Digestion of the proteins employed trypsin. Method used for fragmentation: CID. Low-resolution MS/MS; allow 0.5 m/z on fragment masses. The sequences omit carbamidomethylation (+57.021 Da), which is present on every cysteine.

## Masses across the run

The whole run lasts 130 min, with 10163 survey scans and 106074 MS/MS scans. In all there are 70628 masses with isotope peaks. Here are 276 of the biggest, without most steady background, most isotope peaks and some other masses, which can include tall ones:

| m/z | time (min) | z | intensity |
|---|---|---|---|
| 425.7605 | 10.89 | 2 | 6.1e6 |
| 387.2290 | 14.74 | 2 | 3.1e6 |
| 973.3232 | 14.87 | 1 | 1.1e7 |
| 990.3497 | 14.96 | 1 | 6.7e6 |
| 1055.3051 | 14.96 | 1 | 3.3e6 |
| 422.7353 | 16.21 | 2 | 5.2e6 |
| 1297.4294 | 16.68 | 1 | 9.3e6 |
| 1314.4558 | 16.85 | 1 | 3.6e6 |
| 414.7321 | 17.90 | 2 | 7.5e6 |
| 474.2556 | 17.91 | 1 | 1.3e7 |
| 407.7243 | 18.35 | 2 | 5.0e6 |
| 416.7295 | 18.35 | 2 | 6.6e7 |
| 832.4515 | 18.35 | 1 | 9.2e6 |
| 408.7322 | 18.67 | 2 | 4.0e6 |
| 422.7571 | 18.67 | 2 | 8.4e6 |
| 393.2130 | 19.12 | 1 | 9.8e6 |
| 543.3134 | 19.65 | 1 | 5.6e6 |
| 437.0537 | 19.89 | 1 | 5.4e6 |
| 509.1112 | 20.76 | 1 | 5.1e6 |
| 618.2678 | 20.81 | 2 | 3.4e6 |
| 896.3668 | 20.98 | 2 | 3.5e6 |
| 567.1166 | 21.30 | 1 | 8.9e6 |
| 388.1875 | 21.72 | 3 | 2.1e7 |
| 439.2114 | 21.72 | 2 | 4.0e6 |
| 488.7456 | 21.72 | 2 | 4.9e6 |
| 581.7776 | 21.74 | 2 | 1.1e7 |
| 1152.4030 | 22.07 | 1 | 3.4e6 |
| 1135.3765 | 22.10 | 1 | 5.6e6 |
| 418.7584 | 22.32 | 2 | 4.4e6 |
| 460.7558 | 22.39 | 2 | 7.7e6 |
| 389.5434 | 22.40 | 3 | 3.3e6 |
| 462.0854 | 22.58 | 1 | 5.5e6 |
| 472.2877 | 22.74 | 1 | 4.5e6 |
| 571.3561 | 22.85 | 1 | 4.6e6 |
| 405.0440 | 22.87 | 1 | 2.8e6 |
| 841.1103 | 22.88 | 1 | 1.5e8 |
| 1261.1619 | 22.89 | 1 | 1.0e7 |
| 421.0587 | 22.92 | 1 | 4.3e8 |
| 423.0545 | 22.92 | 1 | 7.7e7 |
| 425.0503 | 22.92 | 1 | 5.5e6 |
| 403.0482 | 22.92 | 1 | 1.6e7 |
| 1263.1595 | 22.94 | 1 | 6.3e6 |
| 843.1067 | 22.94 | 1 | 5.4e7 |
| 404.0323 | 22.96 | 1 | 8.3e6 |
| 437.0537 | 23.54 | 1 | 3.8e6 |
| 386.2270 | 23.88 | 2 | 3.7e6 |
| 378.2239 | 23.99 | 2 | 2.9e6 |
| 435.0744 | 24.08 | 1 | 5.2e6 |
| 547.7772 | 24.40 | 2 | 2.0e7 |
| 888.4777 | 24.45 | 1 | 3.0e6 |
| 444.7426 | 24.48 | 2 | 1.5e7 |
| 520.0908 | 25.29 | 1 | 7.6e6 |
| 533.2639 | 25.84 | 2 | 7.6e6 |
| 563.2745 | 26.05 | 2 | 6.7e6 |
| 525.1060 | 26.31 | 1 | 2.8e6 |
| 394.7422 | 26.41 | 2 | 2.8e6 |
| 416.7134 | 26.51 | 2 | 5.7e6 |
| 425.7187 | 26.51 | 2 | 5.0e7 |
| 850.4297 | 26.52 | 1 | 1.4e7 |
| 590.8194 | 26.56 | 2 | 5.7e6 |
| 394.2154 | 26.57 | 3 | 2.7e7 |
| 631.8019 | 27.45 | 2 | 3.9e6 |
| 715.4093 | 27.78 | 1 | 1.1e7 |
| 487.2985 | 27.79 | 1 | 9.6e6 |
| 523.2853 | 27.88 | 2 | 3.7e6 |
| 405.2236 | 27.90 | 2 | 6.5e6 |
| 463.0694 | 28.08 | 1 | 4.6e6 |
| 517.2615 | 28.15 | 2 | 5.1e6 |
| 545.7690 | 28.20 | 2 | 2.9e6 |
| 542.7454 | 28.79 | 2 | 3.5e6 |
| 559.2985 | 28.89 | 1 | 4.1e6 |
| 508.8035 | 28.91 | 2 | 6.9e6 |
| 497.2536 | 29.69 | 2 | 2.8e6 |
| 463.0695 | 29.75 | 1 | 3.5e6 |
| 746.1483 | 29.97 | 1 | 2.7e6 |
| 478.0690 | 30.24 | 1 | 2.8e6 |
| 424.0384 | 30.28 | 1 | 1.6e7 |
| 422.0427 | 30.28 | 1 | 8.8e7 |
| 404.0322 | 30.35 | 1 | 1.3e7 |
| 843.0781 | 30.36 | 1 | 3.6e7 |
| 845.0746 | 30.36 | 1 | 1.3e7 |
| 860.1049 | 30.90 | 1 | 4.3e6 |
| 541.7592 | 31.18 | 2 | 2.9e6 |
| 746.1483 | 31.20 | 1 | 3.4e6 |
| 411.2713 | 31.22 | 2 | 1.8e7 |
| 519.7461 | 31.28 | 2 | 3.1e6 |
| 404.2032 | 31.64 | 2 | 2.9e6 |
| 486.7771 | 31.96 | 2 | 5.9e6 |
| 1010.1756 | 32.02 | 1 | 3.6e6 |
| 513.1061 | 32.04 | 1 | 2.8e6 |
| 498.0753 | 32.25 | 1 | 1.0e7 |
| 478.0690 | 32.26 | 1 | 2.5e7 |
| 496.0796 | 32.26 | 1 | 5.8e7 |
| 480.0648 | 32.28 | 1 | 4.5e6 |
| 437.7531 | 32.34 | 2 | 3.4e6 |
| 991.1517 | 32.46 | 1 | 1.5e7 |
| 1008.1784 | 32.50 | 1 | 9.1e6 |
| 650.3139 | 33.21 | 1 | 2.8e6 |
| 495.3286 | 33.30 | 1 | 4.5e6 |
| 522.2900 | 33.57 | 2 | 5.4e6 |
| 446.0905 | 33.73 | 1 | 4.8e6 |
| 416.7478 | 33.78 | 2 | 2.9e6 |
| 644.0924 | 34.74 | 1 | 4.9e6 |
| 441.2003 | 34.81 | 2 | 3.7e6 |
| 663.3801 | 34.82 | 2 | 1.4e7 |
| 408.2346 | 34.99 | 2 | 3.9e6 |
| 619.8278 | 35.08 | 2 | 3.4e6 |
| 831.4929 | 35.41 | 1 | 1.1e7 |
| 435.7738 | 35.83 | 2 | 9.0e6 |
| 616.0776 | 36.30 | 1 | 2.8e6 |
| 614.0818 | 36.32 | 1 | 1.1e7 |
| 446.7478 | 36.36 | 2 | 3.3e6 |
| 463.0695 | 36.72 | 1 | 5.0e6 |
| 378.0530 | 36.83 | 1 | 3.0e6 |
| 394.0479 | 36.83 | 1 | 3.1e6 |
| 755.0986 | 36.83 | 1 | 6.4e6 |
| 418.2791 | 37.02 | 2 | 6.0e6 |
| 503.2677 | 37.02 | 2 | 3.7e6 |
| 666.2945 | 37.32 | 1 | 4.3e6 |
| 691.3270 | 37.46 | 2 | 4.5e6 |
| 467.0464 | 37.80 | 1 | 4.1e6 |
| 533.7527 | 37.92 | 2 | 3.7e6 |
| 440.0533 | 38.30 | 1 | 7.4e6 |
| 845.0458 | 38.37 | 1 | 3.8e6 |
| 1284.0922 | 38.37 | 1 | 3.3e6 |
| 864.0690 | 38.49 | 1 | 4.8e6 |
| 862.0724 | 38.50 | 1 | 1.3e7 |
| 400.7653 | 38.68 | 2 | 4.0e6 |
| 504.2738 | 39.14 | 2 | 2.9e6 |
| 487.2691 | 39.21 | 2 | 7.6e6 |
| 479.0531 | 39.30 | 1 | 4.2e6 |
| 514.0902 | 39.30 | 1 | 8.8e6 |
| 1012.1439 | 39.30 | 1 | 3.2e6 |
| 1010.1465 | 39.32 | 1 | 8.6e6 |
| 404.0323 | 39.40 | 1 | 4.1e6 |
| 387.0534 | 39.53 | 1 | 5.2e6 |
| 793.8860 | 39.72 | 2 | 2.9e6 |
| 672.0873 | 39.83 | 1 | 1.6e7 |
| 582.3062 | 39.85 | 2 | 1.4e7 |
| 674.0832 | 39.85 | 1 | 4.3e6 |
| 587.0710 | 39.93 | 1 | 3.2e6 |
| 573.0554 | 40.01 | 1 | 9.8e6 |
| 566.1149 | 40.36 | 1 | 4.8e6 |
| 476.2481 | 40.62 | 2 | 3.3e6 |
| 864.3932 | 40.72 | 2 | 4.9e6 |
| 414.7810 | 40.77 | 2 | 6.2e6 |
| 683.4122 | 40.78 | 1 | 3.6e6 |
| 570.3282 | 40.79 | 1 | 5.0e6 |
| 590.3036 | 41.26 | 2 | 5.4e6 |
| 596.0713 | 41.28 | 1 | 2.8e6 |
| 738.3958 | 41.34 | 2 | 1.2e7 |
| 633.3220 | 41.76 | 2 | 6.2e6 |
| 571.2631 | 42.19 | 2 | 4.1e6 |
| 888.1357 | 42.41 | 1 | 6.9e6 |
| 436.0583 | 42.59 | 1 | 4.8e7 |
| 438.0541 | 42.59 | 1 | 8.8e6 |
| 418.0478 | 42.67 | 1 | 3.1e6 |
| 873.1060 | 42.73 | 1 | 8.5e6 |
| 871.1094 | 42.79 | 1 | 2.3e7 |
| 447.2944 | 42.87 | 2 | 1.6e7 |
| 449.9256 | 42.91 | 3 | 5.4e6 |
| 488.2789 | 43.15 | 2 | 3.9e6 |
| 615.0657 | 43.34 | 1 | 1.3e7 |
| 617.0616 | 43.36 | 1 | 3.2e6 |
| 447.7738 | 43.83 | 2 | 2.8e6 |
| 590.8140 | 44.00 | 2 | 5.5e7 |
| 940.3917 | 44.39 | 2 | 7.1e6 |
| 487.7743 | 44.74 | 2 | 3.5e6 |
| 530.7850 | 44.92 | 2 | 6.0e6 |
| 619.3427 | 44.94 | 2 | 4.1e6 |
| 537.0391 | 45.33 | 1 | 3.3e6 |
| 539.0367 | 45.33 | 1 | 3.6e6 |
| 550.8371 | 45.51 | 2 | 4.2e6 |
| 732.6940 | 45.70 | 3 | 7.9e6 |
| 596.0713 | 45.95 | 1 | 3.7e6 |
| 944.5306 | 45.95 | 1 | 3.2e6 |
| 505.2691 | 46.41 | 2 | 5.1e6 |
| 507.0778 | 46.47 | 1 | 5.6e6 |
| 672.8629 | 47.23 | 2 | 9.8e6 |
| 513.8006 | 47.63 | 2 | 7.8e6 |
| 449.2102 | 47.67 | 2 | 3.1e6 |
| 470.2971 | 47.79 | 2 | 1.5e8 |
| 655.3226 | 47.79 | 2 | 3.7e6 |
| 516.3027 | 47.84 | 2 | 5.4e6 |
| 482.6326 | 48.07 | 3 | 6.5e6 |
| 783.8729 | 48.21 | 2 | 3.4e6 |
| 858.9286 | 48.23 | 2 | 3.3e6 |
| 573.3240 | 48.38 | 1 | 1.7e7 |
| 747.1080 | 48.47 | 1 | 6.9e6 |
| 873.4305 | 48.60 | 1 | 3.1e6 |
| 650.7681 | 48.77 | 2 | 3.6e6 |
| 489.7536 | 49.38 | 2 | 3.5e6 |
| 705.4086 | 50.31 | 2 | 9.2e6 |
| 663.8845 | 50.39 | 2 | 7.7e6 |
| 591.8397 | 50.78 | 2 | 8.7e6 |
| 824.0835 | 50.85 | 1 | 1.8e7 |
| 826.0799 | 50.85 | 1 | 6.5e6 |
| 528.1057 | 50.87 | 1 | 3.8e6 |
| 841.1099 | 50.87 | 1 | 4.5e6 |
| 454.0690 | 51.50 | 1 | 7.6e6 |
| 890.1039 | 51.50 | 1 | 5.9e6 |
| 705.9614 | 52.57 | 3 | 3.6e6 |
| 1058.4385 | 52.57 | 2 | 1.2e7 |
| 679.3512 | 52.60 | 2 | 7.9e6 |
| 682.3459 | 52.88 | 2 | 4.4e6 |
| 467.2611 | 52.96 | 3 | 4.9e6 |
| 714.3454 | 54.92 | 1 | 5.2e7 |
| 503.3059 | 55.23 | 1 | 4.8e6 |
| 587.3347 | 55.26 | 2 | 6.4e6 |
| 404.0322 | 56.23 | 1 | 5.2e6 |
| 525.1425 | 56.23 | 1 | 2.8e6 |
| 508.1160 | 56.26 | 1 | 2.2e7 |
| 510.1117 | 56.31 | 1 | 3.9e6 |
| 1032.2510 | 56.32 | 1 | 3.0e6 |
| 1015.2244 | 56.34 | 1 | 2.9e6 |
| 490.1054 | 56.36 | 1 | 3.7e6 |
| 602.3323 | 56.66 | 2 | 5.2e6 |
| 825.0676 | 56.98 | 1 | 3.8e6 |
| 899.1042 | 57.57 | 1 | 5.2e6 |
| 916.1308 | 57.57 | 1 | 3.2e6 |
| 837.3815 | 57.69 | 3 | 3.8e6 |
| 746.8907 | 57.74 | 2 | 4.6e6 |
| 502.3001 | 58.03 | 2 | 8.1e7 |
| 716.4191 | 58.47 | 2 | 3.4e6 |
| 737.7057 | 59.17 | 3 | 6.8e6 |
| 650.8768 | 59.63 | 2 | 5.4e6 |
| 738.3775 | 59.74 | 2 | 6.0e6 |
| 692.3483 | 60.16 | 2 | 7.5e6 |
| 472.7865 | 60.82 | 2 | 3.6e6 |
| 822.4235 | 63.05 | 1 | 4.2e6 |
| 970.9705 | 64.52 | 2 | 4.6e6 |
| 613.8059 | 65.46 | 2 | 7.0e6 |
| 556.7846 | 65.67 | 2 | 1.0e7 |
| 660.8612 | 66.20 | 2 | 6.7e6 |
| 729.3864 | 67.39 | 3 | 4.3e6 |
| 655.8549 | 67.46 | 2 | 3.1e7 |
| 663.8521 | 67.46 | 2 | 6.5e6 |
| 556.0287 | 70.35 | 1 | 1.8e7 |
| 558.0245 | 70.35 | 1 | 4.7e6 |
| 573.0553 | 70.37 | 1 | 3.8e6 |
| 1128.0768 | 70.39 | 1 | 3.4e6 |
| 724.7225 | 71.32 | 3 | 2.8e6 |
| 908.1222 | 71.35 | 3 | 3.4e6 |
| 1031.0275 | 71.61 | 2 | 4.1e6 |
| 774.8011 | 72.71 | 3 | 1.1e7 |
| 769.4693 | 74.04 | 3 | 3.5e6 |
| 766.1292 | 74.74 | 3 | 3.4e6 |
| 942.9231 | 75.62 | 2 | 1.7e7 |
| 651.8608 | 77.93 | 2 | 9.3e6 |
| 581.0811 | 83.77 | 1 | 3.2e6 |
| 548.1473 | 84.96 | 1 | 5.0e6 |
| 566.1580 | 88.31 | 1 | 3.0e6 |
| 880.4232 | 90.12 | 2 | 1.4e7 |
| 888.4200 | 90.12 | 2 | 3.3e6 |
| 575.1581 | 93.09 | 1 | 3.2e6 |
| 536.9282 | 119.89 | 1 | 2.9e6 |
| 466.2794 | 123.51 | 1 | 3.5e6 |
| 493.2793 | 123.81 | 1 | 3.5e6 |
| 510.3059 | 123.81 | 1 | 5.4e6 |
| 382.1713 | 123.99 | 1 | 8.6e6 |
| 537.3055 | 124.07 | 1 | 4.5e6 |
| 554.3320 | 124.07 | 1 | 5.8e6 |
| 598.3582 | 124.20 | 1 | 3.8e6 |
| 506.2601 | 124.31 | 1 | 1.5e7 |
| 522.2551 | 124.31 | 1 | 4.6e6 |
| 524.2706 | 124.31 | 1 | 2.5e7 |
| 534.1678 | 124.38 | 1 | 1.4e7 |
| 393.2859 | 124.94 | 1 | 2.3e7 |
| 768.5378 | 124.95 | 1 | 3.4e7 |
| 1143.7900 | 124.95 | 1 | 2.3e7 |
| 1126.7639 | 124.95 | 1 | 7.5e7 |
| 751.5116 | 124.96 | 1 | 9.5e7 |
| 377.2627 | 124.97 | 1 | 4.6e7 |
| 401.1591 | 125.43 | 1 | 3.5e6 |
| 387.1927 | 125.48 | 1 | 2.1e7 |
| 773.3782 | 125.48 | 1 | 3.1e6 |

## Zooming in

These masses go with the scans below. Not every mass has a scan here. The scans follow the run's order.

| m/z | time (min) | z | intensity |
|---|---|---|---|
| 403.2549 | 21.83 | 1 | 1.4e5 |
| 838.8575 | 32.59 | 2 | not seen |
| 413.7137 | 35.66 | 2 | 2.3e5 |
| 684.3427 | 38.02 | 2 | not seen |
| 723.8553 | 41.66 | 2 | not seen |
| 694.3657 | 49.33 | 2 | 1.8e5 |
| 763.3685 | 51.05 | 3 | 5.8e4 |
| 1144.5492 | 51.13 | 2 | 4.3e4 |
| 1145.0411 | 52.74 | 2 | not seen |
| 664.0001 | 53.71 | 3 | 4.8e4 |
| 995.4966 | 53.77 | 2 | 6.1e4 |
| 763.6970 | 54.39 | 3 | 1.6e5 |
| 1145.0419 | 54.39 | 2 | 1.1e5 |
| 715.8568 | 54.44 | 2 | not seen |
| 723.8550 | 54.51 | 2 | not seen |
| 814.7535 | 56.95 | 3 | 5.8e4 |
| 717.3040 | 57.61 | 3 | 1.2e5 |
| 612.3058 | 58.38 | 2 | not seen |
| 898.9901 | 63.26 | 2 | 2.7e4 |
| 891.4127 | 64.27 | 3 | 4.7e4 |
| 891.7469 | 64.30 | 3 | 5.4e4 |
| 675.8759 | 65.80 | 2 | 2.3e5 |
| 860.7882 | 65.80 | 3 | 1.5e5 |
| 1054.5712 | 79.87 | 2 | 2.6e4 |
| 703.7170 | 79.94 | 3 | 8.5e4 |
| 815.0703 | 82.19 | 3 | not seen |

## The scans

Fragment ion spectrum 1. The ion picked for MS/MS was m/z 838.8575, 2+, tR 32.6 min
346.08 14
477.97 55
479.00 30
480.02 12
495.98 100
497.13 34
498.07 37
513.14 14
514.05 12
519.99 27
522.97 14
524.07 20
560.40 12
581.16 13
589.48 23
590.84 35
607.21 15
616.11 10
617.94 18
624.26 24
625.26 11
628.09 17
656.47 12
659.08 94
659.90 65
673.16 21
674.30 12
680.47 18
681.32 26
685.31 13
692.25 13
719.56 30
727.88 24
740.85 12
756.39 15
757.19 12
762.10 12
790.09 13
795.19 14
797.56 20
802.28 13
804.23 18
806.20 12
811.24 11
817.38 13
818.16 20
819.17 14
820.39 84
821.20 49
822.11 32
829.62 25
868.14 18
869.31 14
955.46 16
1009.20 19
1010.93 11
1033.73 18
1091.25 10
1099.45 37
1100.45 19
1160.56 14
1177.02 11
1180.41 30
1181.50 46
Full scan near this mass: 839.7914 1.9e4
Potential peptides:
1. SGGGGGGFGSSGGFGSSGSGR as its M+1 isotope - 80%
Peak identities: y13 at 1099.45 | prec-H2O++ at 829.62 | y13 isotope at 1100.45 | y11 at 955.46 | y7 at 607.21 | y9 at 811.24 | b9-H2O at 616.11

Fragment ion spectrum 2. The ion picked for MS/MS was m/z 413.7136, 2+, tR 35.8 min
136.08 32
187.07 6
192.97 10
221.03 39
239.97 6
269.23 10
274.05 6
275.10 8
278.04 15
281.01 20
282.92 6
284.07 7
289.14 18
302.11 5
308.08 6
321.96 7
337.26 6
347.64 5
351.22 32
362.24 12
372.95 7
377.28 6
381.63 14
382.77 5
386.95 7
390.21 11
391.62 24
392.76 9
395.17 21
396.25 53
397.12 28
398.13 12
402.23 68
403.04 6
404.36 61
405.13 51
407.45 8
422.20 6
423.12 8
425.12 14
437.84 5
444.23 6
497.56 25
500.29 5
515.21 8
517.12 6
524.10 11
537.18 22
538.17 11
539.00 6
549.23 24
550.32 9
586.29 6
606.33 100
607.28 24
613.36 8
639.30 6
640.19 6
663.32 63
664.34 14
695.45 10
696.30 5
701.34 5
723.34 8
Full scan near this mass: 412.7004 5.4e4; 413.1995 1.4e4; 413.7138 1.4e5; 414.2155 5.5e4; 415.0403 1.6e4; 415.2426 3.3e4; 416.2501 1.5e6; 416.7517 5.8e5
Potential peptides:
1. YGGFLNR - 80%
Peak identities: y5 at 606.33 | y3 at 402.23 | y6 at 663.32 | prec-H2O++ at 404.36 | b2 at 221.03 | y5 isotope at 607.28 | y4 at 549.23 | y2 at 289.14 | b3 at 278.04 | y6 isotope at 664.34 | b4 at 425.12 | a2 at 192.97 | y4 isotope at 550.32 | y4++ at 275.10 | y3 isotope at 403.04

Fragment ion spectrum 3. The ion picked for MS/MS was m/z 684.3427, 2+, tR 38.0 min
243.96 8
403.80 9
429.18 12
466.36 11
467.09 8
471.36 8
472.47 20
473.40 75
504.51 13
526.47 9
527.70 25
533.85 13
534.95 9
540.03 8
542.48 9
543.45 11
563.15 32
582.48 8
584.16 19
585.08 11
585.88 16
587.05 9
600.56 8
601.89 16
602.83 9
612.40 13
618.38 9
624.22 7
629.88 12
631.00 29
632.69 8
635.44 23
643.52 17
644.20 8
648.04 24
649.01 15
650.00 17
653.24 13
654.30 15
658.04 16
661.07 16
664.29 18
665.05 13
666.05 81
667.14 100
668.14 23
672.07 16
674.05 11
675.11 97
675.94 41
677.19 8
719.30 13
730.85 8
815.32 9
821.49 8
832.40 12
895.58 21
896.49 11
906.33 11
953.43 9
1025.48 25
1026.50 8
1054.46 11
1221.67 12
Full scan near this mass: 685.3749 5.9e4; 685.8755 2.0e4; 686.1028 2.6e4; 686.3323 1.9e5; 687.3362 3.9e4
Potential peptides:
1. NEVEELQELHK - 98%
Peak identities: prec-H2O++ at 675.11 | y9++ at 563.15 | y8 at 1025.48 | b5-NH3 at 584.16 | y5 at 654.30 | b10 at 1221.67 | y4 at 526.47 | b8-H2O at 953.43 | y8 isotope at 1026.50 | b2 at 243.96

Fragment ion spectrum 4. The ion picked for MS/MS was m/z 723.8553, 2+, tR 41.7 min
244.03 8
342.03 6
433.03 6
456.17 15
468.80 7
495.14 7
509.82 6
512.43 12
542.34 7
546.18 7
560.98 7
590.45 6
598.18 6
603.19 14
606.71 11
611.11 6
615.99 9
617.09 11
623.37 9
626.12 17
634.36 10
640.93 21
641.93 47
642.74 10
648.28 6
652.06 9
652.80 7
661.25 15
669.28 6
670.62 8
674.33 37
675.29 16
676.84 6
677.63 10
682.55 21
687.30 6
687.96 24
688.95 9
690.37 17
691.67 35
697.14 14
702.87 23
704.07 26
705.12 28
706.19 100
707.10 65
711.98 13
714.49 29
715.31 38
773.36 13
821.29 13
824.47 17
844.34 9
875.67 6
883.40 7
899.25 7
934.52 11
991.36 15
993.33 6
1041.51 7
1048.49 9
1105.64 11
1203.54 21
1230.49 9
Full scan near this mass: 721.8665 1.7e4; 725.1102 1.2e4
Potential peptides:
1. AAAGAGGGLFAM[Oxidation]PDPK - 99%
Peak identities: y6 at 674.33 | b14 at 1203.54 | b9 at 626.12 | y6 isotope at 675.29 | b12 or y9 at 991.36 | b7 or y4 at 456.17 | y5 at 603.19 | b10 at 773.36 | y7 at 821.29 | y8 at 934.52 | b11 at 844.34 | y10 at 1048.49 | y2 at 244.03 | y14++ at 652.80 | b8-H2O at 495.14 | a9 at 598.18

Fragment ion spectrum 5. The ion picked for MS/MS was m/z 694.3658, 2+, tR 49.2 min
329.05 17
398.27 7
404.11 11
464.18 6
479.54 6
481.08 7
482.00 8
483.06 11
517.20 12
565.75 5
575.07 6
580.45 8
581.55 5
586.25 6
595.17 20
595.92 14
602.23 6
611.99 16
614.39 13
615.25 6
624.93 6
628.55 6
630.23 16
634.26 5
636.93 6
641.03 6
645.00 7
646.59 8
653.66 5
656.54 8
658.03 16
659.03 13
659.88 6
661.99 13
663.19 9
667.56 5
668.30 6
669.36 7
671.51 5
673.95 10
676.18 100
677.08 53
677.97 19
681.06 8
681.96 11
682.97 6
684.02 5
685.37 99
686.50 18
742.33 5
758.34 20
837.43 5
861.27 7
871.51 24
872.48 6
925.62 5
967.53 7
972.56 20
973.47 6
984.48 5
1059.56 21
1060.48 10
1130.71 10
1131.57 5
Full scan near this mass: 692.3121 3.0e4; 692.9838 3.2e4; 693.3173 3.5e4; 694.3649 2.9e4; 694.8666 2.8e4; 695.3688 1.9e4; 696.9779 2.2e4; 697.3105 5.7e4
Potential peptides:
1. CPASTLQILGAEK - 99%
Peak identities: prec-H2O++ at 685.37 | y8 at 871.51 | y10 at 1059.56 | y9 at 972.56 | b7 or y7 at 758.34 | b3 at 329.05 | b6 at 630.23 | y12++ at 614.39 | b5 or y5 at 517.20 | y4 at 404.11 | y10 isotope at 1060.48 | y11 at 1130.71 | b9-NH3 at 967.53 | y9 isotope at 973.47 | y8 isotope at 872.48 | a6 at 602.23 | y11 isotope at 1131.57 | b9 at 984.48 | y11++ at 565.75

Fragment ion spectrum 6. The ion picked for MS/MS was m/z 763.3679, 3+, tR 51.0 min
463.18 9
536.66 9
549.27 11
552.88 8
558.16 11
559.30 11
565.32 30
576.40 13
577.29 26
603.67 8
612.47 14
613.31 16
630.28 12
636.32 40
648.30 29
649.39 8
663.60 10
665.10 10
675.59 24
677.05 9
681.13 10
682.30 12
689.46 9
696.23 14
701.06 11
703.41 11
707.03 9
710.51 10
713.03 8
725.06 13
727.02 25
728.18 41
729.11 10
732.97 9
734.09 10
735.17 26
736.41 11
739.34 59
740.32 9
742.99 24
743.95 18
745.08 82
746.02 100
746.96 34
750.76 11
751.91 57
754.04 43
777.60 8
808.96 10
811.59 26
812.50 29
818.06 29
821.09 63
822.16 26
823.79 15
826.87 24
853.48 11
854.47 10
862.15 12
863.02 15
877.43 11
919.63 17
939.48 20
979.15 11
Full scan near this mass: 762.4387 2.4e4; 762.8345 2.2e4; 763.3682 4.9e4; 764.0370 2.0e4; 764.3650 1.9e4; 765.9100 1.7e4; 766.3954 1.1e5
Potential peptides:
1. GFQTTLYQGNGGGANSVAPGYTK - 90%
Peak identities: y17++ at 821.09 | y16++ at 739.34 | y6 at 636.32 | y5 at 565.32 | b6 at 648.30 | b17++ at 826.87 | y15++ at 675.59 | b8 at 939.48 | b6-H2O at 630.28 | y18++ at 877.43 | b14++ at 677.05 | b6 isotope at 649.39

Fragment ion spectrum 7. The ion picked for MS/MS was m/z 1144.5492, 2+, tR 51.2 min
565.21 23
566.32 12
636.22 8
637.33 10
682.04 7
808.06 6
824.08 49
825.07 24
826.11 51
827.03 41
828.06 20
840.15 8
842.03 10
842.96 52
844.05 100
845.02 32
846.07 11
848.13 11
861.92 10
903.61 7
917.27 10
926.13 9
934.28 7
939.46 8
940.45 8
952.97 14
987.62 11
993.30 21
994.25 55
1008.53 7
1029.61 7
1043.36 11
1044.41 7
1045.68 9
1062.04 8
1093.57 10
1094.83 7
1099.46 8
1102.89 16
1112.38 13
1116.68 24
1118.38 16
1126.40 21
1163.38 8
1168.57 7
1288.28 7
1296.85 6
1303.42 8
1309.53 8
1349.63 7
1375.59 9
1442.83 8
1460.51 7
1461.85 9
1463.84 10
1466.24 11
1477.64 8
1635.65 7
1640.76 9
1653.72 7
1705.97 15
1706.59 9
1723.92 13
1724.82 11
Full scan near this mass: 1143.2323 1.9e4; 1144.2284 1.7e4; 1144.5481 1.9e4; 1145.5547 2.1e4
The same neutral mass as scan 6, in a different charge state and at about the same time. Recurring here: scan 6's b8, y5 and y6.
Potential peptides:
1. GFQTTLYQGNGGGANSVAPGYTK - 90%
Peak identities: y5 at 565.21 | b18 at 1723.92 | b18 isotope at 1724.82 | b10-NH3 at 1093.57 | y17 at 1640.76 | b18-NH3 at 1706.59 | y6 at 636.22 | y16 at 1477.64 | b8 at 939.46 | y15 at 1349.63 | y16-NH3 at 1460.51 | b17-NH3 at 1635.65

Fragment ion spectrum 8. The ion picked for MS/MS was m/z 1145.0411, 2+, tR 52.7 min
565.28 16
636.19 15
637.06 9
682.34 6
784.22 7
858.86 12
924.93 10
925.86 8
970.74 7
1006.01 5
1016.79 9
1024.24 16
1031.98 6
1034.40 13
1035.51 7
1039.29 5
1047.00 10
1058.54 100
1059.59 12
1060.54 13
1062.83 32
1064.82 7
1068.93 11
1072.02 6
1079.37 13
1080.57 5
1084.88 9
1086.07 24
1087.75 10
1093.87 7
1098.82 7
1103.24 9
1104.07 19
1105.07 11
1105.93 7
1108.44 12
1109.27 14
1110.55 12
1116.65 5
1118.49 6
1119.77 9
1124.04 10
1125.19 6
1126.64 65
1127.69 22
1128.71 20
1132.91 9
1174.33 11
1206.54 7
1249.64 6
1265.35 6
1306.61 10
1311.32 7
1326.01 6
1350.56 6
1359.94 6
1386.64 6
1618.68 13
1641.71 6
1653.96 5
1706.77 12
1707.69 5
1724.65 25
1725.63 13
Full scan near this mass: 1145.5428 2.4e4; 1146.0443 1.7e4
Potential peptides:
1. GFQTTLYQGN[Deamidated]GGGANSVAPGYTK - 45%
2. GFQTTLYQGNGGGAN[Deamidated]SVAPGYTK - 30%
Peak identities for the first candidate: b18 at 1724.65 | y5 at 565.28 | y6 at 636.19 | b18 isotope at 1725.63 | b18-H2O at 1706.77 | y17 at 1641.71 | b13-NH3 at 1265.35 | y15 at 1350.56 | y22++ at 1116.65

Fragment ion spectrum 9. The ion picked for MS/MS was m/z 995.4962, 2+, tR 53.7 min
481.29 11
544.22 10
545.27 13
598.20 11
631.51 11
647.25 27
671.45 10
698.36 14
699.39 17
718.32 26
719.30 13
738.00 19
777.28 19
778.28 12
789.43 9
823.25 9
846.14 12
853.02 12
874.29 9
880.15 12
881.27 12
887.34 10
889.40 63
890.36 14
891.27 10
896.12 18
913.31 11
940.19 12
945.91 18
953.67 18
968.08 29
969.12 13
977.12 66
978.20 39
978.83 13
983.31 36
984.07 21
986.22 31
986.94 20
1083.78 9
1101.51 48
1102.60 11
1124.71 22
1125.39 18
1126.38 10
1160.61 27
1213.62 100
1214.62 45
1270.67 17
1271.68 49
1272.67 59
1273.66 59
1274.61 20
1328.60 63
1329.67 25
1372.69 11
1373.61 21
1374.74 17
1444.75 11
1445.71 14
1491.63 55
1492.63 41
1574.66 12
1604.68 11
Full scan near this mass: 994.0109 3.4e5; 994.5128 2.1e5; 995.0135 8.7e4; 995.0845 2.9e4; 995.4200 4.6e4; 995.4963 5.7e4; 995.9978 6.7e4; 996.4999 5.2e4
Potential peptides:
1. AQVSIYDPQVTEDQIQR - 99%
Peak identities: y10 at 1213.62 | y11 at 1328.60 | y7 at 889.40 | y12 at 1491.63 | b10 at 1101.51 | y10 isotope at 1214.62 | y12 isotope at 1492.63 | prec-H2O++ at 986.22 | y11 isotope at 1329.67 | b7 at 777.28 | y15++ at 896.12 | y7 isotope at 890.36 | b14 at 1574.66 | b7 isotope at 778.28 | b10 isotope at 1102.60 | y13 at 1604.68 | b5-H2O at 481.29 | y4 at 544.22 | b8 at 874.29

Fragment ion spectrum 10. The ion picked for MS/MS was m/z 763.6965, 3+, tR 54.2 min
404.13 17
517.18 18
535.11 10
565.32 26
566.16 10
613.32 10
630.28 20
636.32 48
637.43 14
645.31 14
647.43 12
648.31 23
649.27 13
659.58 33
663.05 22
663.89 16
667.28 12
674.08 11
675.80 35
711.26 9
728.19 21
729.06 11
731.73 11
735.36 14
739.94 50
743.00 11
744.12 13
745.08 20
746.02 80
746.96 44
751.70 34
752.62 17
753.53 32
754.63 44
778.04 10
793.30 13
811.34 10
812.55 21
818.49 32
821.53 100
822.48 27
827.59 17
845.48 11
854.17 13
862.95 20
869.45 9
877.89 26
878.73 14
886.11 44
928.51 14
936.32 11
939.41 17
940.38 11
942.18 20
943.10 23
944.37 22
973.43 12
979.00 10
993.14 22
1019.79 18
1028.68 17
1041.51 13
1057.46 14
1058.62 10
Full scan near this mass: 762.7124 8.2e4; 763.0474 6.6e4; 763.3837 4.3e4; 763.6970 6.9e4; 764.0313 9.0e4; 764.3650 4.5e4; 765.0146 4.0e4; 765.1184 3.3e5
Against scan 7, the neutral mass is about 0.98 Da heavier. Recurring here: scan 7's b8, y5 and y6.
Potential peptides:
1. GFQTTLYQGN[Deamidated]GGGANSVAPGYTK - 90%
Peak identities: y17++ at 821.53 | y16++ at 739.94 | y6 at 636.32 | y15++ at 675.80 | b17-H2O++ at 818.49 | y5 at 565.32 | y18++ at 877.89 | b6 at 648.31 | b6-H2O at 630.28 | b18++ at 862.95 | b8 at 939.41 | b17++ at 827.59 | y19++ at 928.51 | y6 isotope at 637.43 | y7 at 735.36 | y14++ at 647.43 | y9 at 936.32 | b8 isotope at 940.38 | b7 at 811.34 | b16++ at 778.04 | y20++ at 979.00 | b5 at 535.11 | b12++ at 613.32 | y5 isotope at 566.16

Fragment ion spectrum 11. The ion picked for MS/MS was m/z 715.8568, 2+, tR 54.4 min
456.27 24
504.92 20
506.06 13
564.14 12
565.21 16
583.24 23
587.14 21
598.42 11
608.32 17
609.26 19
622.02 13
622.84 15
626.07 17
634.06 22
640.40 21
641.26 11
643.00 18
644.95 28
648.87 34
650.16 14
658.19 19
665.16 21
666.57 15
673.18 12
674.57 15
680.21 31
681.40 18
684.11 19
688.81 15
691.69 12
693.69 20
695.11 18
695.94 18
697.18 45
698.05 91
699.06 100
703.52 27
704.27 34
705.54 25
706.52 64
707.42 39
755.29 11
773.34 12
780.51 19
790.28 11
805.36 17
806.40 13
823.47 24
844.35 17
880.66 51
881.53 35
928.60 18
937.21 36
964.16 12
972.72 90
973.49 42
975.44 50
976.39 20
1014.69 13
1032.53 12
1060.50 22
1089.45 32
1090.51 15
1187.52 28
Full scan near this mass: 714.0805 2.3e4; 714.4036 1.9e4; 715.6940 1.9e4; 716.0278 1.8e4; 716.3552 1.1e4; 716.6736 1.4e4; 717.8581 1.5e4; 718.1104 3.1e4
Compared with scan 4, the neutral mass is about 16.00 Da lighter. The peaks in common include that scan's b10 and b11. Shifted by that mass: scan 4's b14 to 1187.52, y5 to 587.14, y6 to 658.19, y7 to 805.36, y10 to 1032.53.
Potential peptides:
1. AAAGAGGGLFAMPDPK - 99%
Peak identities: prec-H2O++ at 706.52 | y9 at 975.44 | y11 at 1089.45 | y15++ at 680.21 | y14++ at 644.95 | b14 at 1187.52 | y4 or b7 at 456.27 | y5 at 587.14 | y9 isotope at 976.39 | y6 at 658.19 | b11 at 844.35 | b9-H2O at 608.32 | y7 at 805.36 | y11 isotope at 1090.51 | b10 at 773.34 | y10 at 1032.53 | b10-H2O at 755.29

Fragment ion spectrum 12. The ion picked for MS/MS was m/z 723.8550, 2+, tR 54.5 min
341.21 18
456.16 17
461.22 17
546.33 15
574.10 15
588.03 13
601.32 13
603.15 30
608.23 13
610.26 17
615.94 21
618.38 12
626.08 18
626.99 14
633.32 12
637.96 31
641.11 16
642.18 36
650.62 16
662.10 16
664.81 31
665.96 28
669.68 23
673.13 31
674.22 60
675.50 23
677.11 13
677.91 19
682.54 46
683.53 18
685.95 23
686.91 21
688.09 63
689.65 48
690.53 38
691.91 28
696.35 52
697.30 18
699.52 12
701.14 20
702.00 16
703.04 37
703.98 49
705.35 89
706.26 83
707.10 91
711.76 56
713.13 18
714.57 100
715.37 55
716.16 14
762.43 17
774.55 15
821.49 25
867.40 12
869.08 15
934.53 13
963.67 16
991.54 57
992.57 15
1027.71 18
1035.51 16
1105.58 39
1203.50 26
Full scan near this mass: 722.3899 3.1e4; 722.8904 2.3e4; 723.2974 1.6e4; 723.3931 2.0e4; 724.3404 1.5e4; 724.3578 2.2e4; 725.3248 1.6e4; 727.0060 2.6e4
The same precursor as scan 4, but 13 min later. Shared peaks include scan 4's b14, y5, y6, y7 and y8.
Potential peptides:
1. AAAGAGGGLFAM[Oxidation]PDPK - 99%
Peak identities: prec-H2O++ at 714.57 | y6 at 674.22 | y9 at 991.54 | y11 at 1105.58 | y5 at 603.15 | b14 at 1203.50 | y7 at 821.49 | y3-H2O at 341.21 | y4 or b7 at 456.16 | y9 isotope at 992.57 | y8 at 934.53

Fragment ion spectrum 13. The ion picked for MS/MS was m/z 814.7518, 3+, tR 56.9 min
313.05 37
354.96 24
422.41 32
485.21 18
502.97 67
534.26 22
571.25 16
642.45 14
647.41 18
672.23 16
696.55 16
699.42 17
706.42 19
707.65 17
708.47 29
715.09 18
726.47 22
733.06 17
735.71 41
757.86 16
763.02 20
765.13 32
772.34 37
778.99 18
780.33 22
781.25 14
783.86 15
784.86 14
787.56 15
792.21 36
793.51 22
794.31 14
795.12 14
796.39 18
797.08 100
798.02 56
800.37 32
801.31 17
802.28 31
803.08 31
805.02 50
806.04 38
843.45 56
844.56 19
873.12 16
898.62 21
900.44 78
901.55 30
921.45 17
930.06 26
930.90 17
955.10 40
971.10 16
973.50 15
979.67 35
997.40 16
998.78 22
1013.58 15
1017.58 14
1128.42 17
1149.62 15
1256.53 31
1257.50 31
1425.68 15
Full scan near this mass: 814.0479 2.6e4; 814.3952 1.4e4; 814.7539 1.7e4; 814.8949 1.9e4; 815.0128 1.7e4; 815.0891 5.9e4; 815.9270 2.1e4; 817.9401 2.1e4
Potential peptides:
1. ASNLVVNSGTANDADLGPVISTQAK - 90%
Peak identities: y9 at 900.44 | y8 at 843.45 | b20++ at 955.10 | b16++ at 772.34 | y20++ at 979.67 | y8++ at 422.41 | b17++ at 800.37 | y9 isotope at 901.55 | y19++ at 930.06 | b21++ at 998.78 | y5 at 534.26 | b19++ at 898.62 | b16-H2O++ at 763.02 | y8 isotope at 844.56 | y6 at 647.41 | y14++ at 715.09 | b5 at 485.21 | b12 or y11 at 1128.42 | b11-NH3 at 997.40 | y18++ at 873.12 | y10 at 1013.58

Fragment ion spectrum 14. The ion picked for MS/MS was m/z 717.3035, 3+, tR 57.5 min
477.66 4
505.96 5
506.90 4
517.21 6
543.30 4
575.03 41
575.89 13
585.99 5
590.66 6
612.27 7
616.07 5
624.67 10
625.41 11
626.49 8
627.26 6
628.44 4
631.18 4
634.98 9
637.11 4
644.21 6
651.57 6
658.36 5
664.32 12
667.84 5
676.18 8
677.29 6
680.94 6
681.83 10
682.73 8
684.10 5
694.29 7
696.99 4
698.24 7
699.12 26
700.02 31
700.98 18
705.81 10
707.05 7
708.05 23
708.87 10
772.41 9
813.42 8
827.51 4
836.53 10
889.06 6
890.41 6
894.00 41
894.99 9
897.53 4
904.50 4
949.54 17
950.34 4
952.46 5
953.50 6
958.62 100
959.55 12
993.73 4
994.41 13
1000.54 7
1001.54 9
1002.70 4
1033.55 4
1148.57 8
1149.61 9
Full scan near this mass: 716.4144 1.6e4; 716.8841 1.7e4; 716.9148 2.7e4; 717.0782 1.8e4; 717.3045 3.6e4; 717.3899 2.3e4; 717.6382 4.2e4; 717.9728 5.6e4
Potential peptides:
1. YAEDQDTFFEDYAEAHAK - 99%
Peak identities: y16++ at 958.62 | y15++ at 894.00 | y16-H2O++ at 949.54 | y11++ at 664.32 | y14++ at 836.53 | y12-H2O++ at 705.81 | y13++ or y7-NH3 at 772.41 | y9++ at 517.21 | b8-H2O at 952.46 | y8 at 904.50 | y9 at 1033.55

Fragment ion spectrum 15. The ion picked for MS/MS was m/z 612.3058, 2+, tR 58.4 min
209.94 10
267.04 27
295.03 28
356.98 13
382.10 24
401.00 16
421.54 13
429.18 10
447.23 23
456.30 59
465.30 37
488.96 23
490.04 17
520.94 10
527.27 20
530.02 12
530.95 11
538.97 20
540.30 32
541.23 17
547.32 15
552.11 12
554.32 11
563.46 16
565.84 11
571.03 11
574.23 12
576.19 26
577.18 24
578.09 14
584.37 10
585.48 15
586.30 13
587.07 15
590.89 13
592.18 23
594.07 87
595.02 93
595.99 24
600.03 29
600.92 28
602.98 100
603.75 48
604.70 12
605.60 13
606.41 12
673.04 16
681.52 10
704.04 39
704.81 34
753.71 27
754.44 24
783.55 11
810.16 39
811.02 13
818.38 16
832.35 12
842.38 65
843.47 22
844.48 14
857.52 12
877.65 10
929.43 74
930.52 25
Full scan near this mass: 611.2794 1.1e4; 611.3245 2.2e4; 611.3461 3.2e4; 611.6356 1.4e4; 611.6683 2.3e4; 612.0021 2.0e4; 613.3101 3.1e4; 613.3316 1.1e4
Potential peptides:
1. FFSPDELVNR - 90%
Peak identities: prec-H2O++ at 602.98 | b5 at 594.07 | y8 at 929.43 | y7 at 842.38 | y8++ at 465.30 | b2 at 295.03 | a2 at 267.04 | b5-H2O at 576.19 | y8 isotope at 930.52 | b3 at 382.10 | y7 isotope at 843.47 | b7-H2O at 818.38

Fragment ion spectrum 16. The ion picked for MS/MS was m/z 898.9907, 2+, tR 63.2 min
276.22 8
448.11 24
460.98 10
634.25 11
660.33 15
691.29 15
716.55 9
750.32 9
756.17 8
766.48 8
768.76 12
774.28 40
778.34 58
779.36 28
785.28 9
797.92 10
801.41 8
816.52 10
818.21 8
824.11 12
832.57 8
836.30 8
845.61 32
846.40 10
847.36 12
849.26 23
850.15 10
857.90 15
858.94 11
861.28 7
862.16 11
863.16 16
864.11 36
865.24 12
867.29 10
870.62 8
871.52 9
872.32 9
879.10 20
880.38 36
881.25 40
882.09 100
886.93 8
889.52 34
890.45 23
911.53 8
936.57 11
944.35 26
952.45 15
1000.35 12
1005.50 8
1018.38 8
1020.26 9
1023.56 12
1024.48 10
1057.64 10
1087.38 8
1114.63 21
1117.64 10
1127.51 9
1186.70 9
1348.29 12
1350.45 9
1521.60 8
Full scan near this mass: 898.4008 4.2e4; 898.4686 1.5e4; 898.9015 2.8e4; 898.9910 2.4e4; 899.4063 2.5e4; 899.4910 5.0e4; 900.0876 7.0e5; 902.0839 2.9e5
Potential peptides:
1. QAAALDLGLVANPTESVK - 85%
Peak identities: y7 at 774.28 | prec-H2O++ at 889.52 | y8 at 845.61 | y9 at 944.35 | y11 at 1114.63 | b10 at 952.45 | y6 at 660.33 | b11 at 1023.56 | y10 at 1057.64 | b11 isotope at 1024.48 | b11-H2O at 1005.50 | b9-NH3 at 836.30

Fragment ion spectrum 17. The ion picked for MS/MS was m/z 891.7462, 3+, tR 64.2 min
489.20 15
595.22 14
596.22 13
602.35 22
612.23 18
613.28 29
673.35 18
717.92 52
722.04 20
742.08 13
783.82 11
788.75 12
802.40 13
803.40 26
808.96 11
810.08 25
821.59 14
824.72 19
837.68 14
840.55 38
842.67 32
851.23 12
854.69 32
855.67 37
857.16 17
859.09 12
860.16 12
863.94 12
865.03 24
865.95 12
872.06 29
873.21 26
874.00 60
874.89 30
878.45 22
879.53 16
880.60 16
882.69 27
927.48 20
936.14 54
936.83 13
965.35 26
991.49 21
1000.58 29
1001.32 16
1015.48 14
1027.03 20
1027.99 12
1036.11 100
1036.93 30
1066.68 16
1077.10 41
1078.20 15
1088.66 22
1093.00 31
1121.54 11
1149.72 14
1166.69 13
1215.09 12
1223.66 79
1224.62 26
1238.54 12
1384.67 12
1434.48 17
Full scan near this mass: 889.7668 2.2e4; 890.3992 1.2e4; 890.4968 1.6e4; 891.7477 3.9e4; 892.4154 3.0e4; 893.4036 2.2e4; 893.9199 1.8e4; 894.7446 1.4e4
Potential peptides:
1. LLDFIAEPHAMPDSGLSDDQGSNSR as its M+1 isotope - 99%
Peak identities: y20++ at 1036.11 | y23++ at 1223.66 | y18++ at 936.14 | y14++ at 717.92 | b20++ at 1077.10 | b16++ at 854.69 | y19++ at 1000.58 | y9 at 965.35 | b5 at 602.35 | y8 at 878.45 | b6 at 673.35 | y12++ at 612.23 | y14 at 1434.48 | b4 at 489.20 | b7 at 802.40 | b11 at 1238.54 | y15++ at 783.82

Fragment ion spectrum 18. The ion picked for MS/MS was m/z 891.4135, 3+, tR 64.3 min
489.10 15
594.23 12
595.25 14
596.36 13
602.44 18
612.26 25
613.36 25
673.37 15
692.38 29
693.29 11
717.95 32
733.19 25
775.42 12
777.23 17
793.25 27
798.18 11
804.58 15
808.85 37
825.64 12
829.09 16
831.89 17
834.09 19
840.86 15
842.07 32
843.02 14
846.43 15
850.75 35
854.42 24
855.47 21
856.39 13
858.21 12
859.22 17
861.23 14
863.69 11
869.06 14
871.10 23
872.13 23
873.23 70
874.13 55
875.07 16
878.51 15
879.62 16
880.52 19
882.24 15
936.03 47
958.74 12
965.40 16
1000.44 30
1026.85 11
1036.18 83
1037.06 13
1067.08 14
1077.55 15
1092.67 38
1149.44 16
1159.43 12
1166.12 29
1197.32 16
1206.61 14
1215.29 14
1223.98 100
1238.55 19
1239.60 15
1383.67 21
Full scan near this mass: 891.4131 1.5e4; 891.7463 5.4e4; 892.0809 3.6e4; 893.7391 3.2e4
Potential peptides:
1. LLDFIAEPHAMPDSGLSDDQGSNSR - 99%
Peak identities: y23++ at 1223.98 | y20++ at 1036.18 | y18++ at 936.03 | y21++ at 1092.67 | y14++ at 717.95 | y19++ at 1000.44 | y22++ at 1166.12 | y12++ at 612.26 | b16++ at 854.42 | b11 at 1238.55 | b5 at 602.44 | y9 at 965.40 | b11 isotope at 1239.60 | b6 at 673.37 | y8 or y17-H2O++ at 878.51 | b4 at 489.10 | b15++ at 798.18

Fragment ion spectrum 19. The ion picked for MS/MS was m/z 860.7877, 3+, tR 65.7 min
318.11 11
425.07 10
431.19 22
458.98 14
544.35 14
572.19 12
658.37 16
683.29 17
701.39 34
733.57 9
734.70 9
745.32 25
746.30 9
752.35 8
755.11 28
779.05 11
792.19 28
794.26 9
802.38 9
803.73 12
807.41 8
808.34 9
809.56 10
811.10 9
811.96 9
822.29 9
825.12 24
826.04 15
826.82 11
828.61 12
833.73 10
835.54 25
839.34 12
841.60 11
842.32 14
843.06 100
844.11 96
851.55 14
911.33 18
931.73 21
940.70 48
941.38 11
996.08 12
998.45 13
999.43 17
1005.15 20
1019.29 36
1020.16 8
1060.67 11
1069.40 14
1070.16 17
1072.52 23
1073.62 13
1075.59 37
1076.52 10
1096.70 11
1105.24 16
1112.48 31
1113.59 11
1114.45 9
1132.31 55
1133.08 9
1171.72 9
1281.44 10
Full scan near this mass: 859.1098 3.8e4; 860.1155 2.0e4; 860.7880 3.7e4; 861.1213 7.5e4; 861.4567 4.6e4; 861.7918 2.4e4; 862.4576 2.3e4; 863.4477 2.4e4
Potential peptides:
1. GTAAAAEEPISPSVQVGETQLLINGK - 90%
Peak identities: b23++ at 1132.31 | y18++ at 940.70 | b22++ at 1075.59 | b21++ at 1019.29 | b8 at 701.39 | y15++ at 792.19 | b16++ at 755.11 | y16++ at 835.54 | y10 at 1072.52 | y4 at 431.19 | y19++ at 1005.15 | b10 at 911.33 | b8-H2O at 683.29 | y21++ at 1105.24 | y5 at 544.35 | y20++ at 1069.40 | b11 at 998.45 | y10 isotope at 1073.62 | b7 at 572.19 | y3 at 318.11 | b6-H2O at 425.07 | b14 at 1281.44 | y11 at 1171.72

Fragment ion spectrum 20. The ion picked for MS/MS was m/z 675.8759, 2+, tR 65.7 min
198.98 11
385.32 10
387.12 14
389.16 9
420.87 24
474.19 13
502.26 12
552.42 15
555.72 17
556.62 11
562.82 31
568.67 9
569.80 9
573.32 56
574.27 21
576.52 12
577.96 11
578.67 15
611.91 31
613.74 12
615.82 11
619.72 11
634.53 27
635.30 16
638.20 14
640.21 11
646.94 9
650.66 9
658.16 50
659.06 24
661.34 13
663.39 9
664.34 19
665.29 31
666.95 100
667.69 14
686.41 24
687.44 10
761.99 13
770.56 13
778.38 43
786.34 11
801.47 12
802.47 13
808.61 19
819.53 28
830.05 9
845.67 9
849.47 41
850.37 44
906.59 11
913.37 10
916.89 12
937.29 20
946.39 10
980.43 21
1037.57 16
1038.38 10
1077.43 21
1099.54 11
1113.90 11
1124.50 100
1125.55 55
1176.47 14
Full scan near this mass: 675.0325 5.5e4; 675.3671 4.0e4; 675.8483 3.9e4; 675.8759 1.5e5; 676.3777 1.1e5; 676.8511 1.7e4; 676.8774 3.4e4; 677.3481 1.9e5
Potential peptides:
1. LISGMYLGEIVR - 99%
Peak identities: prec-H2O++ at 666.95 | y10 at 1124.50 | y5 at 573.32 | y10 isotope at 1125.55 | b7 at 778.38 | y7 at 849.47 | b6 at 665.29 | y10++ at 562.82 | y6 at 686.41 | y5 isotope at 574.27 | b10 at 1077.43 | y8 at 980.43 | y9 at 1037.57 | b11 at 1176.47 | y3 at 387.12 | a5 at 474.19 | b5 at 502.26 | y9 isotope at 1038.38 | y6 isotope at 687.44 | b9-H2O at 946.39

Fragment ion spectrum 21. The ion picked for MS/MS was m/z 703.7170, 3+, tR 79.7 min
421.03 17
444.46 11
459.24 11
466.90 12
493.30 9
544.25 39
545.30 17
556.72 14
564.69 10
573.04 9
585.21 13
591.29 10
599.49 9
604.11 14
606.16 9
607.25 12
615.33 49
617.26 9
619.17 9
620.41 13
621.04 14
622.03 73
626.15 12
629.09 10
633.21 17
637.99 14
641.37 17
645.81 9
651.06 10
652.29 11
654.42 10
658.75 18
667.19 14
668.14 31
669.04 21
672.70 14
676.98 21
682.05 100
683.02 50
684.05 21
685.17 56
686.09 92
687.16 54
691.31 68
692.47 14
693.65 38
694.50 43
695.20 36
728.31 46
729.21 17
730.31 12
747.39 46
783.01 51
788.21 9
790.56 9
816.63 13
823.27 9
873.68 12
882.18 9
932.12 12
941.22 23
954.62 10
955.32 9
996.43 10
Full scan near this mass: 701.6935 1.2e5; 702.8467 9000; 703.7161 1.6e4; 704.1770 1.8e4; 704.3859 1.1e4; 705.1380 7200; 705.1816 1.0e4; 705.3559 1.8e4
Potential peptides:
1. LNPSEVGDIVVGTVLAPGSQR as its M+1 isotope - 90%
Peak identities: b14-H2O++ at 682.05 | b14++ at 691.31 | b16++ at 783.01 | y6 at 615.33 | b15++ at 747.39 | y7 at 728.31 | y5 at 544.25 | y19++ at 941.22 | y5 isotope at 545.30 | y7 isotope at 729.21 | b13++ at 641.37 | y10++ at 493.30

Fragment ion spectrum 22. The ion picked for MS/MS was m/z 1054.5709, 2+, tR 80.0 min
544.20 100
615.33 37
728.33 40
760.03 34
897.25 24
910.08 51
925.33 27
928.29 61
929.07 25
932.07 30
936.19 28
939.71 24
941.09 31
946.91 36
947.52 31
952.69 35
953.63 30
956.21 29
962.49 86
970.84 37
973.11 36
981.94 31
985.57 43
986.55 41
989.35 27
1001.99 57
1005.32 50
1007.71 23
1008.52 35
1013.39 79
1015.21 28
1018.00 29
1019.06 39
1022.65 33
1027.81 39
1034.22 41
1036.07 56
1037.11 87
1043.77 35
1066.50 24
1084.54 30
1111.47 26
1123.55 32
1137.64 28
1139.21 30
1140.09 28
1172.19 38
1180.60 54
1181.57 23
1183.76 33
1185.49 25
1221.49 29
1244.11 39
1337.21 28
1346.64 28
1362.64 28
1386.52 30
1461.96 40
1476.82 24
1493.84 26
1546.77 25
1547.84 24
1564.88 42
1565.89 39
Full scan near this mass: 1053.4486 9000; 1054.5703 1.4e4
Potential peptides:
1. LNPSEVGDIVVGTVLAPGSQR - 90%
Peak identities: y5 at 544.20 | y9 at 928.29 | b12 at 1180.60 | y10 at 985.57 | b16 at 1564.88 | y7 at 728.33 | b16 isotope at 1565.89 | y6 at 615.33 | y12 at 1183.76 | b11 at 1123.55 | y19++ at 941.09 | y19-H2O++ at 932.07 | y11 at 1084.54 | b14-H2O at 1362.64 | b9 at 925.33 | b15 at 1493.84 | b16-H2O at 1546.77 | b15-NH3 at 1476.82 | y11-H2O at 1066.50 | b12 isotope at 1181.57

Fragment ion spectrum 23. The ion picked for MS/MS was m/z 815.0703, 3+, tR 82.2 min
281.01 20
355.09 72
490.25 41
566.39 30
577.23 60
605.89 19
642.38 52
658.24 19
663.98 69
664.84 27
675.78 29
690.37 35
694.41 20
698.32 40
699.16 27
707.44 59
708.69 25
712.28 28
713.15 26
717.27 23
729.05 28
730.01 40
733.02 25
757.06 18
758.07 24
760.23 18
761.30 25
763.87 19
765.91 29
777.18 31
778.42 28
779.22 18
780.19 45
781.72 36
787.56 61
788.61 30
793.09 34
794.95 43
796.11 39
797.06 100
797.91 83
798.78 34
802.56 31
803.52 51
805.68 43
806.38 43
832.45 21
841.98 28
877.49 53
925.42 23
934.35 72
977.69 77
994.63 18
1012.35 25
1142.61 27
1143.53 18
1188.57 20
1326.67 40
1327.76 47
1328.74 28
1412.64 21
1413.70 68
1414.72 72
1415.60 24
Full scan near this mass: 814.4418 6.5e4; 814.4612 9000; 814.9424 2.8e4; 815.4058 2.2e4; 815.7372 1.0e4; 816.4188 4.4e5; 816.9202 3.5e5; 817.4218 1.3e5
Potential peptides:
1. ENLDLSDLNSSLPAAAAALSAEDR - 90%
Peak identities: b20++ at 977.69 | b19++ at 934.35 | b7 at 787.56 | y5 at 577.23 | b18++ at 877.49 | b12-H2O++ at 642.38 | b16++ at 806.38 | y4 at 490.25 | y6 at 690.37 | b7 isotope at 788.61 | b17++ at 841.98 | y12 at 1142.61 | y7 at 761.30 | y8 at 832.45 | b11 at 1188.57 | y12 isotope at 1143.53

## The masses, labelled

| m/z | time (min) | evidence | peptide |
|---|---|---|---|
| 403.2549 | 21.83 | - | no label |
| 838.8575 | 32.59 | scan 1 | SGGGGGGFGSSGGFGSSGSGR as its M+1 isotope (uncertain) |
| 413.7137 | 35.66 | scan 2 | YGGFLNR (uncertain) |
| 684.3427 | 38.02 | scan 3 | NEVEELQELHK |
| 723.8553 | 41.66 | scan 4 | AAAGAGGGLFAM[Oxidation]PDPK |
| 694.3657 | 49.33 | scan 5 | CPASTLQILGAEK |
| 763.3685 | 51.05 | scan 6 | GFQTTLYQGNGGGANSVAPGYTK |
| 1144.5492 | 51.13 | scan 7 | GFQTTLYQGNGGGANSVAPGYTK |
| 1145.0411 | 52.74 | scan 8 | GFQTTLYQGN[Deamidated]GGGANSVAPGYTK (only a guess) |
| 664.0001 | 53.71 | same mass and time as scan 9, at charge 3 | AQVSIYDPQVTEDQIQR |
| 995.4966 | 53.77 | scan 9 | AQVSIYDPQVTEDQIQR |
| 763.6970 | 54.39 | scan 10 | GFQTTLYQGN[Deamidated]GGGANSVAPGYTK |
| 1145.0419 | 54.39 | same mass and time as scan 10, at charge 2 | GFQTTLYQGN[Deamidated]GGGANSVAPGYTK |
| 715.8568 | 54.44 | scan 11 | AAAGAGGGLFAMPDPK |
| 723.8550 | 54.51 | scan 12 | AAAGAGGGLFAM[Oxidation]PDPK |
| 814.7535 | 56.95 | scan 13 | ASNLVVNSGTANDADLGPVISTQAK |
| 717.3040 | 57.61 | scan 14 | YAEDQDTFFEDYAEAHAK |
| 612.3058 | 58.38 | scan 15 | FFSPDELVNR |
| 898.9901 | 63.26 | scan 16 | QAAALDLGLVANPTESVK |
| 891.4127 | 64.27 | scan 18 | LLDFIAEPHAMPDSGLSDDQGSNSR |
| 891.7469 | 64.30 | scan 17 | LLDFIAEPHAMPDSGLSDDQGSNSR as its M+1 isotope |
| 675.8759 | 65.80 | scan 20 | LISGMYLGEIVR |
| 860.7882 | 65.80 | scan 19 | GTAAAAEEPISPSVQVGETQLLINGK |
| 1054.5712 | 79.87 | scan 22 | LNPSEVGDIVVGTVLAPGSQR |
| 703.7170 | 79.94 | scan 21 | LNPSEVGDIVVGTVLAPGSQR as its M+1 isotope |
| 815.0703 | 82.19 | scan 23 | ENLDLSDLNSSLPAAAAALSAEDR |